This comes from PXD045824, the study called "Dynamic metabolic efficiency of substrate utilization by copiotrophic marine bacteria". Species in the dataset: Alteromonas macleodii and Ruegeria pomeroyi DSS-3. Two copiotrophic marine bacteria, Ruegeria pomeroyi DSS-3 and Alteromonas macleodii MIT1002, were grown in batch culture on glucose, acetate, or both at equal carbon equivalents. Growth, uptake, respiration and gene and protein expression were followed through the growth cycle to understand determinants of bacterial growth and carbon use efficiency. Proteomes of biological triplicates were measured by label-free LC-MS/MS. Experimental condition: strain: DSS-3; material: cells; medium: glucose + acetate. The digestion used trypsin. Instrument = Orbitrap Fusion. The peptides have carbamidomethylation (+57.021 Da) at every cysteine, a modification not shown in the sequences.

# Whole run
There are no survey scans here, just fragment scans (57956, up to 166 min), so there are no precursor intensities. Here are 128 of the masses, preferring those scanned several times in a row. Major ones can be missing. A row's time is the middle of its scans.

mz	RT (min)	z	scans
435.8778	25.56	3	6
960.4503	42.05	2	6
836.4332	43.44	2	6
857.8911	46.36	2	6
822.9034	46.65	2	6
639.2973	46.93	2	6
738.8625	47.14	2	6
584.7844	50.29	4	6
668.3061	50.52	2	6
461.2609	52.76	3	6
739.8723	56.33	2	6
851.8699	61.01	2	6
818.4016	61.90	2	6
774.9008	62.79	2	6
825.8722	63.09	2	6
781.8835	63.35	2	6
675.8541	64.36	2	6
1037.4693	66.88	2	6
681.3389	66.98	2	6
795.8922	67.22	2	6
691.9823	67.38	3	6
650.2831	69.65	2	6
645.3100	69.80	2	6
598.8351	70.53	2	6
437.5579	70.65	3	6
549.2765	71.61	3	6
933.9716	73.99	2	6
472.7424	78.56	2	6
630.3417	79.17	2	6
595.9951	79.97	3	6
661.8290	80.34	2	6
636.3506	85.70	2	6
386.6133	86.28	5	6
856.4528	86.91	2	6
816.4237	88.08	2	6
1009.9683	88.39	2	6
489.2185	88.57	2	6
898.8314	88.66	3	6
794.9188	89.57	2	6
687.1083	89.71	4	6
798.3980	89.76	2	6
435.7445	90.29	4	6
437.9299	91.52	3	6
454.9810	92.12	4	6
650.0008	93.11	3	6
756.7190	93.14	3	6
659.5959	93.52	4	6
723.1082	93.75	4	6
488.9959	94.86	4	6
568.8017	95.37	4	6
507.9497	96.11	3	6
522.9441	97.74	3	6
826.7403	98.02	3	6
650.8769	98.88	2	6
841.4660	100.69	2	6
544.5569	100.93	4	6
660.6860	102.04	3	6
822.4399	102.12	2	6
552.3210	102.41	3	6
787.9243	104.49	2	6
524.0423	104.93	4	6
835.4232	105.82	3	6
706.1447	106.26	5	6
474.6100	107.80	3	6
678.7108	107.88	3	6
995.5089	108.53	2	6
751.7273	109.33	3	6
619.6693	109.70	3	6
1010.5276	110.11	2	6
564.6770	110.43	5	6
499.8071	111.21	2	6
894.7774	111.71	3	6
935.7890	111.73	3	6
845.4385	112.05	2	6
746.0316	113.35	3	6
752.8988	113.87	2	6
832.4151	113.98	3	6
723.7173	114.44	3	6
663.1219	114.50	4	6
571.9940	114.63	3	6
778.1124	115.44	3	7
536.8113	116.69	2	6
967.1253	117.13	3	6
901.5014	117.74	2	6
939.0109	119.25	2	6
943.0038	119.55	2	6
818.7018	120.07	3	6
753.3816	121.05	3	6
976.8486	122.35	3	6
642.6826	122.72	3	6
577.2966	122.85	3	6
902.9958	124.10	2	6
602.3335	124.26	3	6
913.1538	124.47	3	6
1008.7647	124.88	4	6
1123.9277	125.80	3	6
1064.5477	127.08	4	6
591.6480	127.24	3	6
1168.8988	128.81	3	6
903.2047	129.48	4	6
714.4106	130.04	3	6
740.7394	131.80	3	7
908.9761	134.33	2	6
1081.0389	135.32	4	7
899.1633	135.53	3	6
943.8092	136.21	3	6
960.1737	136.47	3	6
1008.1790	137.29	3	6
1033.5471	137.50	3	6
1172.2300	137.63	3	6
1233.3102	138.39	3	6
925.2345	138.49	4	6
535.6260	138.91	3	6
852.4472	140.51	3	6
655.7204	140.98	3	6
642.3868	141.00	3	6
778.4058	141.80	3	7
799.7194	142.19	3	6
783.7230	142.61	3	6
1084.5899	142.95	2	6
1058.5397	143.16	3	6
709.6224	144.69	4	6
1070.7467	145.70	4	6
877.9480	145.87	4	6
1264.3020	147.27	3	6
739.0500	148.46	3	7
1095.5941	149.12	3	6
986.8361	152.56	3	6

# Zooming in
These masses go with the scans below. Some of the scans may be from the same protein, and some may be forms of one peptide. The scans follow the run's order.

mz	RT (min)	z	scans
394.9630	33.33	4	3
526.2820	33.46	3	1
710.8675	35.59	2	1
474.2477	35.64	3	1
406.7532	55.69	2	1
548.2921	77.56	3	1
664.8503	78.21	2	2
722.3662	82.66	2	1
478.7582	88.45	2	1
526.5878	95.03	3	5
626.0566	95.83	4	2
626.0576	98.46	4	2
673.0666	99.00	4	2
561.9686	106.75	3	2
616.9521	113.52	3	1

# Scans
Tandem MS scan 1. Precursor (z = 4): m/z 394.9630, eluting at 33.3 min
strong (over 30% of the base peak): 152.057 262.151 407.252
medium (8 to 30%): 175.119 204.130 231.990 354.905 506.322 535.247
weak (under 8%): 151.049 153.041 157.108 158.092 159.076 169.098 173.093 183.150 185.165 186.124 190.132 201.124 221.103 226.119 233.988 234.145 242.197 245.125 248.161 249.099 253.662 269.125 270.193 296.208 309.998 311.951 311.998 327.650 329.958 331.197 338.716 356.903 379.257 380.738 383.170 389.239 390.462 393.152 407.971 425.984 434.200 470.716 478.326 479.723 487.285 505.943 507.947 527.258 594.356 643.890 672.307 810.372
Top candidate: RIHVIGTQHTGDSR, very high, 99%
From: GumN family protein (SPO3145, Q5LNQ8)
Peak identities: 157.108 [y(1)-H2O]; 158.092 [y(1)-NH3]; 159.076 [internal-GT]; 175.119 [y(1)]; 204.130 [b(3)²⁺]; 242.197 [a(2)]; 245.125 [y(2)-NH3]; 253.662 [b(4)²⁺]; 262.151 [y(2)]; 270.193 [b(2)]; 327.650 [y(6)-H2O²⁺]; 338.716 [b(6)²⁺]; 379.257 [a(3)]; 389.239 [b(7)²⁺]; 390.462 [p-H2O⁴⁺]; 407.252 [b(3)]; 434.200 [y(4)]; 470.716 [y(9)-H2O²⁺]; 478.326 [a(4)]; 479.723 [y(9)²⁺]; 506.322 [b(4)]; 527.258 [y(10)-H2O²⁺]; 535.247 [y(5)]; 672.307 [y(6)]

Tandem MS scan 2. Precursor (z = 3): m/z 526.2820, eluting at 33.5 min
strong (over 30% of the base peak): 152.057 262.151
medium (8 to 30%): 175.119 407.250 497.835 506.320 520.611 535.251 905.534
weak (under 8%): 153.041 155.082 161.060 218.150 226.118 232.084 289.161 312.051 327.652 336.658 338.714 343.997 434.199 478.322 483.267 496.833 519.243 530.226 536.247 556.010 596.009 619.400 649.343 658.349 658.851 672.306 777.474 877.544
Same neutral mass as scan 1, at another charge and at about the same time. The peaks in common include scan 1's b(3), b(4), b(6)²⁺, y(1), y(2), y(4), y(5) and y(6).
Top candidate: RIHVIGTQHTGDSR, very high, 99%
From: GumN family protein (SPO3145, Q5LNQ8)
Peak identities: 175.119 [y(1)]; 262.151 [y(2)]; 327.652 [y(6)-H2O²⁺]; 336.658 [y(6)²⁺]; 338.714 [b(6)²⁺]; 407.250 [b(3)]; 434.199 [y(4)]; 478.322 [a(4)]; 506.320 [b(4)]; 520.611 [p-NH3³⁺]; 535.251 [y(5)]; 619.400 [b(5)]; 649.343 [b(12)-H2O²⁺]; 658.349 [b(12)²⁺]; 658.851 [b(12)²⁺ M+1]; 672.306 [y(6)]; 777.474 [b(7)]; 905.534 [b(8)]

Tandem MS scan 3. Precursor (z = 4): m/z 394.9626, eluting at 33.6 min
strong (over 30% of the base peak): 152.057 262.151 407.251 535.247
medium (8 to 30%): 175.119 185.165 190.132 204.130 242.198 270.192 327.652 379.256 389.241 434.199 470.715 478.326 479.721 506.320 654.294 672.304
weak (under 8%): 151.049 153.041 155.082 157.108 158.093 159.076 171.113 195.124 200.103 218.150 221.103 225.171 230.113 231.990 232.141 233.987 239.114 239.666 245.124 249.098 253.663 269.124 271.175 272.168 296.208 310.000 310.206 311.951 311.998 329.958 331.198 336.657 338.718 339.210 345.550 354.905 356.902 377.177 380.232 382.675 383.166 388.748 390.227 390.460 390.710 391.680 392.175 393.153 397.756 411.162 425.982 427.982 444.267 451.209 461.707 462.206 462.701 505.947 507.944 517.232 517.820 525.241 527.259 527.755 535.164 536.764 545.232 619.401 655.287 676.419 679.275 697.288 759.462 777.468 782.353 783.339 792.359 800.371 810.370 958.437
The same precursor as scan 1 and at about the same time. Recurring here: scan 1's b(6)²⁺, b(7)²⁺, y(1), y(2), y(4), y(5), y(6) and y(9)²⁺.
Top candidate: RIHVIGTQHTGDSR, very high, 99%
From: GumN family protein (SPO3145, Q5LNQ8)
Peak identities: 157.108 [y(1)-H2O]; 158.093 [y(1)-NH3]; 159.076 [internal-GT]; 171.113 [internal-IG]; 175.119 [y(1)]; 195.124 [b(3)-H2O²⁺]; 204.130 [b(3)²⁺]; 221.103 [internal-HT-H2O]; 230.113 [internal-TQ]; 239.114 [internal-HT]; 242.198 [a(2)]; 245.124 [y(2)-NH3]; 253.663 [b(4)²⁺]; 262.151 [y(2)]; 270.192 [b(2)]; 310.206 [b(5)²⁺]; 327.652 [y(6)-H2O²⁺]; 336.657 [y(6)²⁺]; 338.718 [b(6)²⁺]; 377.177 [y(3)]; 379.256 [a(3)]; 380.232 [b(7)-H2O²⁺]; 389.241 [b(7)²⁺]; 390.227 [b(3)-NH3]; 390.460 [p-H2O⁴⁺]; 390.710 [p-NH3⁴⁺]; 391.680 [y(7)-H2O²⁺]; 392.175 [y(7)-NH3²⁺]; 407.251 [b(3)]; 411.162 [internal-HTGD]; 434.199 [y(4)]; 444.267 [b(8)-H2O²⁺]; 451.209 [y(8)²⁺]; 470.715 [y(9)-H2O²⁺]; 478.326 [a(4)]; 479.721 [y(9)²⁺]; 506.320 [b(4)]; 517.232 [y(5)-H2O]; 527.259 [y(10)-H2O²⁺]; 527.755 [y(10)-NH3²⁺]; 535.247 [y(5)]; 619.401 [b(5)]; 654.294 [y(6)-H2O]; 672.304 [y(6)]; 676.419 [b(6)]; 759.462 [b(7)-H2O]; 777.468 [b(7)]; 782.353 [y(7)-H2O]; 783.339 [y(7)-NH3]; 800.371 [y(7)]; 958.437 [y(9)]

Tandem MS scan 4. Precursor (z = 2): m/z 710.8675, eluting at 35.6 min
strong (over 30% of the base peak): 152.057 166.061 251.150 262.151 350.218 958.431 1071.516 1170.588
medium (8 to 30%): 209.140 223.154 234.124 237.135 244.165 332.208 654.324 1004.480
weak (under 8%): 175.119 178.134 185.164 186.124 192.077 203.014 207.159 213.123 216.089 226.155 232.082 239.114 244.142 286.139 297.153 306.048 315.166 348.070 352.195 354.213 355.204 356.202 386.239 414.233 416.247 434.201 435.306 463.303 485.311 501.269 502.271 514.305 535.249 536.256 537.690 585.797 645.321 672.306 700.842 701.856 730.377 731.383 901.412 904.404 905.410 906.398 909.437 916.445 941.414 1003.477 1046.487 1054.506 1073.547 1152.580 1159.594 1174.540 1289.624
Against scan 3, the neutral mass is about 156.10 Da lighter. Recurring here: scan 3's y(1), y(2), y(4), y(5), y(6) and y(9). Shifted by that mass: that scan's b(3) to 251.150 (b(2) here), b(4) to 350.218 (b(3) here), b(5) to 463.303 (b(4) here).
Top candidate: IHVIGTQHTGDSR, very high, 99%
From: GumN family protein (SPO3145, Q5LNQ8)
Peak identities: 175.119 [y(1)]; 209.140 [internal-HV-CO]; 223.154 [a(2)]; 237.135 [internal-HV]; 239.114 [internal-HT]; 244.142 [y(2)-H2O]; 251.150 [b(2)]; 262.151 [y(2)]; 332.208 [b(3)-H2O]; 350.218 [b(3)]; 434.201 [y(4)]; 435.306 [a(4)]; 463.303 [b(4)]; 535.249 [y(5)]; 585.797 [y(11)²⁺]; 645.321 [y(12)-H2O²⁺]; 654.324 [y(12)²⁺]; 672.306 [y(6)]; 701.856 [p-H2O²⁺]; 901.412 [y(8)]; 941.414 [y(9)-NH3]; 958.431 [y(9)]; 1071.516 [y(10)]; 1152.580 [y(11)-H2O]; 1159.594 [b(11)]; 1170.588 [y(11)]; 1289.624 [y(12)-H2O]

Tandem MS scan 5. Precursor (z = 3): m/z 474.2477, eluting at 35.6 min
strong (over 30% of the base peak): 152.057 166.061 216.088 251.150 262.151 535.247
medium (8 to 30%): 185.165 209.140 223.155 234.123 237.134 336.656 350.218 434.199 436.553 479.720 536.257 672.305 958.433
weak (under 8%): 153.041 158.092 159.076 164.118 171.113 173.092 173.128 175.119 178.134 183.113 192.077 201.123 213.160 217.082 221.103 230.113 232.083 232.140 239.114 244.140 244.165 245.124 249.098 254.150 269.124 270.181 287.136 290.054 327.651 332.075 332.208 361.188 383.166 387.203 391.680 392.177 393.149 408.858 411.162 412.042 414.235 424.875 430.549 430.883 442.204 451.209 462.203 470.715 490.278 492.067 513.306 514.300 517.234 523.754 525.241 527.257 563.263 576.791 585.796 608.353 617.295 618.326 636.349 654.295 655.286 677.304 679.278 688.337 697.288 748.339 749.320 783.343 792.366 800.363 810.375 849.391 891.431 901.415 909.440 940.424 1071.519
The same neutral mass as scan 4, in a different charge state and at about the same time. The peaks in common include scan 4's y(2), y(4), y(5), y(6), y(8), y(9), y(10) and y(11)²⁺.
Top candidate: IHVIGTQHTGDSR, very high, 99%
From: GumN family protein (SPO3145, Q5LNQ8)
Peak identities: 158.092 [y(1)-NH3]; 159.076 [internal-GT]; 171.113 [internal-IG]; 175.119 [y(1)]; 185.165 [internal-VI-CO]; 209.140 [internal-HV-CO]; 213.160 [internal-VI]; 221.103 [internal-HT-H2O]; 223.155 [a(2)]; 230.113 [internal-TQ]; 237.134 [internal-HV]; 239.114 [internal-HT]; 244.140 [y(2)-H2O]; 245.124 [y(2)-NH3]; 251.150 [b(2)]; 262.151 [y(2)]; 269.124 [internal-GTQ-H2O]; 270.181 [internal-VIG]; 287.136 [internal-GTQ]; 327.651 [y(6)-H2O²⁺]; 332.208 [b(3)-H2O]; 336.656 [y(6)²⁺]; 350.218 [b(3)]; 391.680 [y(7)-H2O²⁺]; 392.177 [y(7)-NH3²⁺]; 411.162 [internal-HTGD]; 434.199 [y(4)]; 436.553 [y(12)³⁺]; 442.204 [y(8)-H2O²⁺]; 451.209 [y(8)²⁺]; 470.715 [y(9)-H2O²⁺]; 479.720 [y(9)²⁺]; 517.234 [y(5)-H2O]; 527.257 [y(10)-H2O²⁺]; 535.247 [y(5)]; 536.257 [y(10)²⁺]; 576.791 [y(11)-H2O²⁺]; 585.796 [y(11)²⁺]; 654.295 [y(6)-H2O]; 672.305 [y(6)]; 783.343 [y(7)-NH3]; 800.363 [y(7)]; 901.415 [y(8)]; 940.424 [y(9)-H2O]; 958.433 [y(9)]; 1071.519 [y(10)]

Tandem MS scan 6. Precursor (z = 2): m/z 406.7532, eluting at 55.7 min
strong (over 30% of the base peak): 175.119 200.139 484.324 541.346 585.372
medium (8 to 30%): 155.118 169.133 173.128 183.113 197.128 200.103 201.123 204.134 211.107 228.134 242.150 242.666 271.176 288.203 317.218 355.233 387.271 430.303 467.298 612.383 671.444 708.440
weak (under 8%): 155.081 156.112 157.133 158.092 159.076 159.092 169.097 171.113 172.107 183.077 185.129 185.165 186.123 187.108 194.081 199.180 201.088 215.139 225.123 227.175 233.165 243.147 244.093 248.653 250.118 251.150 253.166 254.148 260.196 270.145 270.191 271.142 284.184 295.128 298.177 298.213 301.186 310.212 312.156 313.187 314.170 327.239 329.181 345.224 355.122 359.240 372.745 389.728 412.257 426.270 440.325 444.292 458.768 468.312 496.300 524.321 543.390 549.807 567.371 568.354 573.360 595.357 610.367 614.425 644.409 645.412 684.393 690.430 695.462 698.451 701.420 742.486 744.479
Top candidate: NLTPVIR, very high, 99%
From: GumN family protein (SPO3145, Q5LNQ8)
Peak identities: 158.092 [y(1)-NH3]; 169.133 [internal-PV-CO]; 175.119 [y(1)]; 197.128 [internal-PV]; 200.139 [a(2)]; 211.107 [b(2)-NH3]; 215.139 [internal-LT]; 228.134 [b(2)]; 242.666 [y(4)²⁺]; 270.191 [y(2)-H2O]; 271.176 [y(2)-NH3]; 284.184 [y(5)-H2O²⁺]; 288.203 [y(2)]; 298.177 [internal-TPV]; 301.186 [a(3)]; 310.212 [internal-PVI]; 312.156 [b(3)-NH3]; 329.181 [b(3)]; 387.271 [y(3)]; 467.298 [y(4)-NH3]; 484.324 [y(4)]; 585.372 [y(5)]; 698.451 [y(6)]

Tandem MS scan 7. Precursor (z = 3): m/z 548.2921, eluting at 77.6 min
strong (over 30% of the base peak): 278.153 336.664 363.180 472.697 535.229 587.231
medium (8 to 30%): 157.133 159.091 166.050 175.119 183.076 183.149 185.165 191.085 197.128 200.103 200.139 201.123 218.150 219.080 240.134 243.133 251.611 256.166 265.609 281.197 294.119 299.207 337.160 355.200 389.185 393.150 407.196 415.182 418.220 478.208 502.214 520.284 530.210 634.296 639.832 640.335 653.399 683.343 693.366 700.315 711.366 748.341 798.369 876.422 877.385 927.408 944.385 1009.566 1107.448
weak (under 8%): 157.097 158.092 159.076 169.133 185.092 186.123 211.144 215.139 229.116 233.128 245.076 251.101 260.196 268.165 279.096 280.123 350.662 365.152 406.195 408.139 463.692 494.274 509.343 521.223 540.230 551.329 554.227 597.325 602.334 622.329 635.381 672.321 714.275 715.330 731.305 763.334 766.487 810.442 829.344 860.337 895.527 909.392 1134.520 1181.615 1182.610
Top candidate: AKVPIGSLENVGDGMR, very high, 99%
From: GumN family protein (SPO3145, Q5LNQ8)
Peak identities: 158.092 [y(1)-NH3]; 175.119 [y(1)]; 200.139 [b(2)]; 268.165 [internal-PIG]; 281.197 [b(3)-H2O]; 299.207 [b(3)]; 355.200 [internal-PIGS]; 363.180 [y(3)]; 478.208 [y(4)]; 509.343 [b(5)]; 535.229 [y(5)]; 597.325 [internal-PIGSLE]; 634.296 [y(6)]; 635.381 [b(7)-H2O]; 653.399 [b(7)]; 748.341 [y(7)]; 766.487 [b(8)]; 877.385 [y(8)]; 895.527 [b(9)]; 1009.566 [b(10)]; 1134.520 [y(11)]
Another precursor seems to contribute: EGSHHGIEDYLEMK/3 at m/z 548.92, with 278.153 [y(2)]; 407.196 [y(3)]; 520.284 [y(4)]; 683.343 [y(5)]; 798.369 [y(6)]; 927.408 [y(7)]

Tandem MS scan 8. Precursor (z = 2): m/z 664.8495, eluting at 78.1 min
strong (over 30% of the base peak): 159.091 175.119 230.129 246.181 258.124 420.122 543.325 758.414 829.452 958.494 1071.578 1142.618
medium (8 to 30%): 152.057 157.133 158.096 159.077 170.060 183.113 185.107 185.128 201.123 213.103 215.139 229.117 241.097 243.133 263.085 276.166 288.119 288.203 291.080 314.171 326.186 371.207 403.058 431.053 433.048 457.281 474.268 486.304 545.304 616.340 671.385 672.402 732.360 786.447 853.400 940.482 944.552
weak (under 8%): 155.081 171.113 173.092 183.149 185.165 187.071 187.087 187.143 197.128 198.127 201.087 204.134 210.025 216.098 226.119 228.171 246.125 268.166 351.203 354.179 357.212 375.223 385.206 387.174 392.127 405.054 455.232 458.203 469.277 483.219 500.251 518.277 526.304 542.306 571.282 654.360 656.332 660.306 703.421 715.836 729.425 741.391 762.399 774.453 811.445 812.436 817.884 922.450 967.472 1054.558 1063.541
Top candidate: WALEASQGPITR, very high, 99%
From: Sulfotransferase family protein (SPO3318, Q5LN94)
Peak identities: 155.081 [internal-GP]; 157.133 [internal-AL-CO]; 159.077 [internal-AS]; 159.091 [immonium W]; 173.092 [internal-EA-CO]; 175.119 [y(1)]; 185.128 [internal-AL]; 187.143 [internal-IT-CO]; 197.128 [internal-IT-H2O]; 201.087 [internal-EA]; 215.139 [internal-IT]; 216.098 [internal-SQ]; 230.129 [a(2)]; 243.133 [internal-LE]; 258.124 [b(2)]; 268.166 [internal-GPI]; 276.166 [y(2)]; 288.119 [internal-EAS]; 314.171 [internal-ALE]; 371.207 [b(3)]; 385.206 [internal-ALEA]; 469.277 [y(4)-NH3]; 486.304 [y(4)]; 500.251 [b(4)]; 543.325 [y(5)]; 571.282 [b(5)]; 654.360 [y(6)-NH3]; 656.332 [p-NH3²⁺]; 671.385 [y(6)]; 741.391 [y(7)-NH3]; 758.414 [y(7)]; 811.445 [y(8)-H2O]; 829.452 [y(8)]; 922.450 [b(9)-H2O]; 940.482 [y(9)-H2O]; 958.494 [y(9)]; 1054.558 [y(10)-NH3]; 1071.578 [y(10)]; 1142.618 [y(11)]

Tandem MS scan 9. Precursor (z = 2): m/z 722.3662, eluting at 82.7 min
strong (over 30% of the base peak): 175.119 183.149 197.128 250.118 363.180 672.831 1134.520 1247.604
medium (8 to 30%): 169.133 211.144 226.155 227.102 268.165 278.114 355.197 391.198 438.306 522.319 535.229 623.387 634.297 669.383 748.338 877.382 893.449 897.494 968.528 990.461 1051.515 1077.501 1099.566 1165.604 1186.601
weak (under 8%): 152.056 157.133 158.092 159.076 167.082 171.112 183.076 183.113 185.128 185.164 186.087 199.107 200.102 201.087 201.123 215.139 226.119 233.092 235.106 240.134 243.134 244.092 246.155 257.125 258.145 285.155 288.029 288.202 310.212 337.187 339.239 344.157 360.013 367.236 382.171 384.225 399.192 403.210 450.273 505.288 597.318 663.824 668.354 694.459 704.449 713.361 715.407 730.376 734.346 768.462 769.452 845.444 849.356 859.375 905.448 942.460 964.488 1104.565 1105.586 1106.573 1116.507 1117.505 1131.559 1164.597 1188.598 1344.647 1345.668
Relative to scan 7, the neutral mass is about 199.14 Da lighter. The peaks in common include that scan's y(1), y(3), y(5), y(6), y(7), y(8) and y(11). Shifted by that mass: scan 7's b(5) to 310.212 (b(3) here).
Top candidate: VPIGSLENVGDGMR, very high, 99%
From: GumN family protein (SPO3145, Q5LNQ8)
Peak identities: 158.092 [y(1)-NH3]; 169.133 [a(2)]; 171.112 [internal-IG]; 175.119 [y(1)]; 183.113 [internal-SL-H2O]; 183.149 [internal-PI-CO]; 197.128 [b(2)]; 201.123 [internal-SL]; 211.144 [internal-PI]; 215.139 [internal-LE-CO]; 240.134 [internal-IGS-H2O]; 243.134 [internal-LE]; 244.092 [internal-EN]; 258.145 [internal-IGS]; 268.165 [internal-PIG]; 310.212 [b(3)]; 339.239 [a(4)]; 355.197 [internal-PIGS]; 363.180 [y(3)]; 367.236 [b(4)]; 535.229 [y(5)]; 634.297 [y(6)]; 663.824 [y(13)-H2O²⁺]; 672.831 [y(13)²⁺]; 713.361 [p-H2O²⁺]; 748.338 [y(7)]; 859.375 [y(8)-H2O]; 877.382 [y(8)]; 990.461 [y(9)]; 1077.501 [y(10)]; 1116.507 [y(11)-H2O]; 1117.505 [y(11)-H2O M+1]; 1134.520 [y(11)]; 1247.604 [y(12)]; 1344.647 [y(13)]

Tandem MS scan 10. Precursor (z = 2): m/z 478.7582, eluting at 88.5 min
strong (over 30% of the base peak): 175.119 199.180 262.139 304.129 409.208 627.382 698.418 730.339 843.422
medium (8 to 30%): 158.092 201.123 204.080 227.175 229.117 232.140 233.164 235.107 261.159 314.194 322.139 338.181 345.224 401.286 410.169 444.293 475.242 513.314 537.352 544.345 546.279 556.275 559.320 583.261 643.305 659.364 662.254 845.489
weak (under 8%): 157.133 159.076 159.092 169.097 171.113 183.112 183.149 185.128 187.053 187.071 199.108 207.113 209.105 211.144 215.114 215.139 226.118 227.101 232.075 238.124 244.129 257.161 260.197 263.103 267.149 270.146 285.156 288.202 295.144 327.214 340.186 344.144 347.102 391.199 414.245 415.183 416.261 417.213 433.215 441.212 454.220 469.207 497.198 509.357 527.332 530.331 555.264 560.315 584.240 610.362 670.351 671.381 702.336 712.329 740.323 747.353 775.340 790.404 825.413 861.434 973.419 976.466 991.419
Top candidate: ILSSFFDK, very high, 99%
From: Sulfotransferase family protein (SPO3318, Q5LN94)
Peak identities: 199.180 [a(2)]; 227.175 [b(2)]; 244.129 [y(2)-H2O]; 262.139 [y(2)]; 304.129 [internal-SSF-H2O]; 322.139 [internal-SSF]; 391.199 [y(3)-H2O]; 409.208 [y(3)]; 410.169 [internal-FFD]; 469.207 [internal-SSFF]; 497.198 [internal-SFFD]; 556.275 [y(4)]; 643.305 [y(5)]; 712.329 [y(6)-H2O]; 730.339 [y(6)]; 825.413 [y(7)-H2O]; 843.422 [y(7)]

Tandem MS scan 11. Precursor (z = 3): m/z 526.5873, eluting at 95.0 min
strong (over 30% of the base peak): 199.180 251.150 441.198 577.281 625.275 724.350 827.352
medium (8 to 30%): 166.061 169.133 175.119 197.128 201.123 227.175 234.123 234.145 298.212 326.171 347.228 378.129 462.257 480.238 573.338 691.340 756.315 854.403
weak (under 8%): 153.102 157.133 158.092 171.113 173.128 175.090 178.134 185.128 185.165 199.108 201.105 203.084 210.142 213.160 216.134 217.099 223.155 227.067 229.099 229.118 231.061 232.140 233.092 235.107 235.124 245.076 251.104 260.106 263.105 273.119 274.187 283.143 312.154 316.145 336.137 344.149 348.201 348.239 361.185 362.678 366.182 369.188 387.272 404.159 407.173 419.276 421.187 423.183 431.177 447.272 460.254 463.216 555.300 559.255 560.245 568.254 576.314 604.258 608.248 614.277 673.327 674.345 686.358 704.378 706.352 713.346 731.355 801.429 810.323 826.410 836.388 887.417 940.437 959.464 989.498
Top candidate: LHPVEDYFDDLSK, very high, 99%
From: Sulfotransferase family protein (SPO3318, Q5LN94)
Peak identities: 216.134 [y(2)-H2O]; 223.155 [a(2)]; 234.145 [y(2)]; 251.150 [b(2)]; 326.171 [internal-PVE]; 347.228 [y(3)]; 348.201 [b(3)]; 362.678 [y(6)²⁺]; 378.129 [internal-FDD]; 419.276 [a(4)]; 431.177 [internal-DDLS]; 441.198 [internal-PVED]; 447.272 [b(4)]; 462.257 [y(4)]; 576.314 [b(5)]; 577.281 [y(5)]; 604.258 [internal-PVEDY]; 673.327 [b(6)-H2O]; 691.340 [b(6)]; 724.350 [y(6)]; 826.410 [a(7)]; 836.388 [b(7)-H2O]; 854.403 [b(7)]; 887.417 [y(7)]

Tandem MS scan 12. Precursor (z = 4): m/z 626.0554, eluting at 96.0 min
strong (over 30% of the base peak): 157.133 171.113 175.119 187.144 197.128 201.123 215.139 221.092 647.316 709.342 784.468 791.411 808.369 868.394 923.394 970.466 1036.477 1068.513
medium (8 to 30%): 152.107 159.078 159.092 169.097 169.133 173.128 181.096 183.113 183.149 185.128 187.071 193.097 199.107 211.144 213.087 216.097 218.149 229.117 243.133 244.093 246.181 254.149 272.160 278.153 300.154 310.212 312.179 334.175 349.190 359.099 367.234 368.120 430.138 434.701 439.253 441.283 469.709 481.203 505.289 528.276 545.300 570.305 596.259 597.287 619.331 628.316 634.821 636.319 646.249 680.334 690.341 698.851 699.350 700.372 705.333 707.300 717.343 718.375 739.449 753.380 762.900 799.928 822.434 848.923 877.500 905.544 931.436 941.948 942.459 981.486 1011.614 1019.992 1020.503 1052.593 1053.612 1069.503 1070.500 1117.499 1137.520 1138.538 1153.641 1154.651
Top candidate: YGIEVGGEDGKQEFDQIASFRR, very high, 99%
From: Sulfotransferase family protein (SPO3318, Q5LN94)
Peak identities: 175.119 [y(1)]; 193.097 [a(2)]; 221.092 [b(2)]; 244.093 [internal-GGE]; 254.149 [internal-IAS-H2O]; 272.160 [internal-IAS]; 300.154 [internal-GIE]; 334.175 [b(3)]; 439.253 [y(7)²⁺]; 570.305 [y(9)²⁺]; 619.331 [y(5)-NH3]; 634.821 [y(10)²⁺]; 647.316 [y(17)³⁺]; 680.334 [y(18)³⁺]; 690.341 [y(11)-NH3²⁺]; 698.851 [y(11)²⁺]; 699.350 [y(11)²⁺ M+1]; 762.900 [y(12)²⁺]; 791.411 [y(13)²⁺]; 848.923 [y(14)²⁺]; 877.500 [y(7)]; 941.948 [y(16)²⁺]; 970.466 [y(17)²⁺]; 1019.992 [y(18)²⁺]; 1020.503 [y(18)²⁺ M+1]

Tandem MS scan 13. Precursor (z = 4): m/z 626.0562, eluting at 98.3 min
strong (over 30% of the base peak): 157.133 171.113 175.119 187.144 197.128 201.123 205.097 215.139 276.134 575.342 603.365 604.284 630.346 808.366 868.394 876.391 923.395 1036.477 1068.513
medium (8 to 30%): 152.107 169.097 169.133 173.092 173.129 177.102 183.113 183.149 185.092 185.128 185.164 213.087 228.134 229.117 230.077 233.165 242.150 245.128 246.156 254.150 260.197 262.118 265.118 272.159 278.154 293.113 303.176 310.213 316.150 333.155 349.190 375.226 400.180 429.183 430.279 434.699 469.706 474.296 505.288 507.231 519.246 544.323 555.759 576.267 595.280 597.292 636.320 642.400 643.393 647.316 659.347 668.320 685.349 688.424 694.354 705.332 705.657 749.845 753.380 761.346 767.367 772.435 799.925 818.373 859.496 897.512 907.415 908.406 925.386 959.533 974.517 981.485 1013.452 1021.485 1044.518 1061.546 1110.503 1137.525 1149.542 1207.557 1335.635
Top candidate: YGIEVGGEDGKQEFDQIASFRR, low, 60%
From: Sulfotransferase family protein (SPO3318, Q5LN94), if the peptide is right
Peak identities: 175.119 [y(1)]; 375.226 [y(6)²⁺]; 647.316 [y(17)³⁺]; 859.496 [y(7)-H2O]; 974.517 [y(8)-H2O]

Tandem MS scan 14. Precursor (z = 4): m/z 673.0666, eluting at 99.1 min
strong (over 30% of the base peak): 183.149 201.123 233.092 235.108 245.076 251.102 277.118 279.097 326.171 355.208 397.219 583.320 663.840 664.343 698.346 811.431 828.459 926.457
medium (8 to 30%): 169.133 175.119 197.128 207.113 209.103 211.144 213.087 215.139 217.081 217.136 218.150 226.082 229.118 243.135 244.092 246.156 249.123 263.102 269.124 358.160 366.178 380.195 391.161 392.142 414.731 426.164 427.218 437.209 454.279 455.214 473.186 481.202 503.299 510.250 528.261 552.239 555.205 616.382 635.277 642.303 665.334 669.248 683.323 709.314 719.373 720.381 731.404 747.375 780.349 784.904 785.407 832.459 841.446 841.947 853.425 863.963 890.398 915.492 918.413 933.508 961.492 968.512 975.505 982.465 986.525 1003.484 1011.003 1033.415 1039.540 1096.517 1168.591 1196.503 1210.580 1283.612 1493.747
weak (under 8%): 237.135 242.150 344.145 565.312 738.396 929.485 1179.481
Top candidate: YDFENPGNKMPIDEIDLDEVHAK, very high, 99%
From: Sulfotransferase family protein (SPO3318, Q5LN94)
Peak identities: 201.123 [y(2)-NH3]; 218.150 [y(2)]; 251.102 [a(2)]; 269.124 [internal-NPG]; 279.097 [b(2)]; 326.171 [internal-PID]; 344.145 [internal-DLD]; 355.208 [y(3)]; 358.160 [internal-IDE]; 366.178 [internal-EVH]; 391.161 [internal-FEN]; 392.142 [internal-DFE]; 397.219 [internal-PGNK]; 426.164 [b(3)]; 454.279 [y(4)]; 455.214 [y(8)-NH3²⁺]; 473.186 [internal-DEID]; 481.202 [internal-DEVH]; 528.261 [internal-PGNKM]; 555.205 [b(4)]; 565.312 [y(5)-H2O]; 583.320 [y(5)]; 642.303 [y(11)²⁺]; 669.248 [b(5)]; 683.323 [internal-PIDEID]; 698.346 [y(6)]; 747.375 [y(13)²⁺]; 811.431 [y(7)]; 926.457 [y(8)]; 1011.003 [y(18)²⁺]; 1039.540 [y(9)]; 1168.591 [y(10)]; 1179.481 [b(10)-NH3]; 1196.503 [b(10)]; 1283.612 [y(11)]; 1493.747 [y(13)]
Another precursor seems to contribute: KFVSAADITVGTPDISLAGR/3 at m/z 673.37, with 175.119 [y(1)]; 719.373 [b(7)]; 731.404 [y(7)]; 828.459 [y(8)]; 832.459 [b(8)]; 933.508 [b(9)]; 986.525 [y(10)]

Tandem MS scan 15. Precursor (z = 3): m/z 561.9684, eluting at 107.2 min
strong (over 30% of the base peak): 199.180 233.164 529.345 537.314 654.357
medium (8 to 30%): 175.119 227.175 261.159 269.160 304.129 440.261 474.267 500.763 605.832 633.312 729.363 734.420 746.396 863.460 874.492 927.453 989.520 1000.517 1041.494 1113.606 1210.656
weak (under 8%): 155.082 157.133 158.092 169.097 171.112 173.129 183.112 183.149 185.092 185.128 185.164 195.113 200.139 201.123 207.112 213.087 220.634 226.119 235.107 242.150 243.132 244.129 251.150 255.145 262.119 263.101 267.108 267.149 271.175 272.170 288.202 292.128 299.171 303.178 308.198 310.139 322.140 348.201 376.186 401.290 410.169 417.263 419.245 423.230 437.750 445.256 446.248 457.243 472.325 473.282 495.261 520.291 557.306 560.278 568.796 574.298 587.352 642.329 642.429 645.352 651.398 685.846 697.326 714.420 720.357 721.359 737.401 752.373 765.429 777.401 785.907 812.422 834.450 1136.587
Relative to scan 10, this peptide measures about 727.38 Da heavier. Shared peaks include scan 10's b(2). Shifted by that mass: scan 10's y(2) to 989.520 (y(8) here), y(3) to 1136.587 (y(9) here).
Top candidate: ILSSFFDKICGIQR, very high, 99%
From: Sulfotransferase family protein (SPO3318, Q5LN94)
Peak identities: 158.092 [y(1)-NH3]; 175.119 [y(1)]; 199.180 [a(2)]; 227.175 [b(2)]; 299.171 [internal-GIQ]; 303.178 [y(2)]; 304.129 [internal-SSF-H2O]; 322.140 [internal-SSF]; 410.169 [internal-FFD]; 437.750 [y(7)²⁺]; 473.282 [y(4)]; 495.261 [y(8)²⁺]; 560.278 [y(9)-NH3²⁺]; 568.796 [y(9)²⁺]; 633.312 [y(5)]; 642.329 [y(10)²⁺]; 685.846 [y(11)²⁺]; 720.357 [y(12)-H2O²⁺]; 729.363 [y(12)²⁺]; 746.396 [y(6)]; 785.907 [y(13)²⁺]; 874.492 [y(7)]; 989.520 [y(8)]; 1136.587 [y(9)]
Another precursor seems to contribute: LFDPPLHEFLPTTR/3 at m/z 561.63, with 261.159 [b(2)]; 376.186 [b(3)]; 474.267 [y(4)]; 587.352 [y(5)]; 734.420 [y(6)]; 863.460 [y(7)]; 1000.517 [y(8)]; 1113.606 [y(9)]; 1210.656 [y(10)]

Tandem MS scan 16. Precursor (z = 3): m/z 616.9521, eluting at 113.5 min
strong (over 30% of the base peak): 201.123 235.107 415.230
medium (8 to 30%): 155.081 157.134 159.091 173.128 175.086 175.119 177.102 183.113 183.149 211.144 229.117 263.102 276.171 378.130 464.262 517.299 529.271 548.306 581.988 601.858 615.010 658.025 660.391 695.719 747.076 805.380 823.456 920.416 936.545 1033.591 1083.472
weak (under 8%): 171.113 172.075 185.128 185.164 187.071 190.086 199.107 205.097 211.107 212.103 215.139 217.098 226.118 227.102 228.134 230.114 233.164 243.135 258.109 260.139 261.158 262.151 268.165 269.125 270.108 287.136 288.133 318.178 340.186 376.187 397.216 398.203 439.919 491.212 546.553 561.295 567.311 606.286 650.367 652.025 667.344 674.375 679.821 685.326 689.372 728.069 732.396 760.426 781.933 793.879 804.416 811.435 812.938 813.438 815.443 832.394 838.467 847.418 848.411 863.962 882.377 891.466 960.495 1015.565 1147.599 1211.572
Top candidate: DFDLFKYDFENPGNK, very high, 99%
From: Sulfotransferase family protein (SPO3318, Q5LN94)
Peak identities: 235.107 [a(2)]; 261.158 [y(2)]; 263.102 [b(2)]; 269.125 [internal-NPG]; 318.178 [y(3)]; 376.187 [internal-FDL]; 378.130 [b(3)]; 397.216 [y(4)-H2O]; 398.203 [y(4)-NH3]; 415.230 [y(4)]; 491.212 [b(4)]; 529.271 [y(5)]; 606.286 [y(10)²⁺]; 679.821 [y(11)²⁺]; 793.879 [y(13)²⁺]; 805.380 [y(7)]; 920.416 [y(8)]; 1083.472 [y(9)]; 1211.572 [y(10)]
Another precursor seems to contribute: SIPLYSLLAEK/2 at m/z 617.36, with 201.123 [b(2)]; 660.391 [y(6)]; 823.456 [y(7)]; 936.545 [y(8)]; 1033.591 [y(9)]

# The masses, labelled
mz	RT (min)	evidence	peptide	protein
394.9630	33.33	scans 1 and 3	RIHVIGTQHTGDSR	GumN family protein (Q5LNQ8)
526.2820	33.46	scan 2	RIHVIGTQHTGDSR	GumN family protein (Q5LNQ8)
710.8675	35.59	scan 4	IHVIGTQHTGDSR	GumN family protein (Q5LNQ8)
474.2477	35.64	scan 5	IHVIGTQHTGDSR	GumN family protein (Q5LNQ8)
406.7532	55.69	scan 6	NLTPVIR	GumN family protein (Q5LNQ8)
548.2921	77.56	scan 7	AKVPIGSLENVGDGMR	GumN family protein (Q5LNQ8)
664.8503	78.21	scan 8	WALEASQGPITR	Sulfotransferase family protein (Q5LN94)
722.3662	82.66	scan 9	VPIGSLENVGDGMR	GumN family protein (Q5LNQ8)
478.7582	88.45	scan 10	ILSSFFDK	Sulfotransferase family protein (Q5LN94)
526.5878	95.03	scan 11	LHPVEDYFDDLSK	Sulfotransferase family protein (Q5LN94)
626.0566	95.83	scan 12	YGIEVGGEDGKQEFDQIASFRR	Sulfotransferase family protein (Q5LN94)
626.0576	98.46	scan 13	YGIEVGGEDGKQEFDQIASFRR (uncertain)	Sulfotransferase family protein (Q5LN94), if the peptide is right
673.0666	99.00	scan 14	YDFENPGNKMPIDEIDLDEVHAK	Sulfotransferase family protein (Q5LN94)
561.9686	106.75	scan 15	ILSSFFDKICGIQR	Sulfotransferase family protein (Q5LN94)
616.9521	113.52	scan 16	DFDLFKYDFENPGNK	Sulfotransferase family protein (Q5LN94)

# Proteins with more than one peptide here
- Scans 1, 2, 3, 4, 5, 6, 7 and 9: 5 peptides of GumN family protein (SPO3145, Q5LNQ8). These scans cover residues 72-85, 92-98 and 199-214 of its 338 residues.
- Scans 8, 10, 11, 12, 14, 15 and 16: 7 peptides of Sulfotransferase family protein (SPO3318, Q5LN94). These scans cover residues 54-65, 85-98, 115-136, 219-231 and 241-269 of its 272 residues. Scan 13 may belong here too.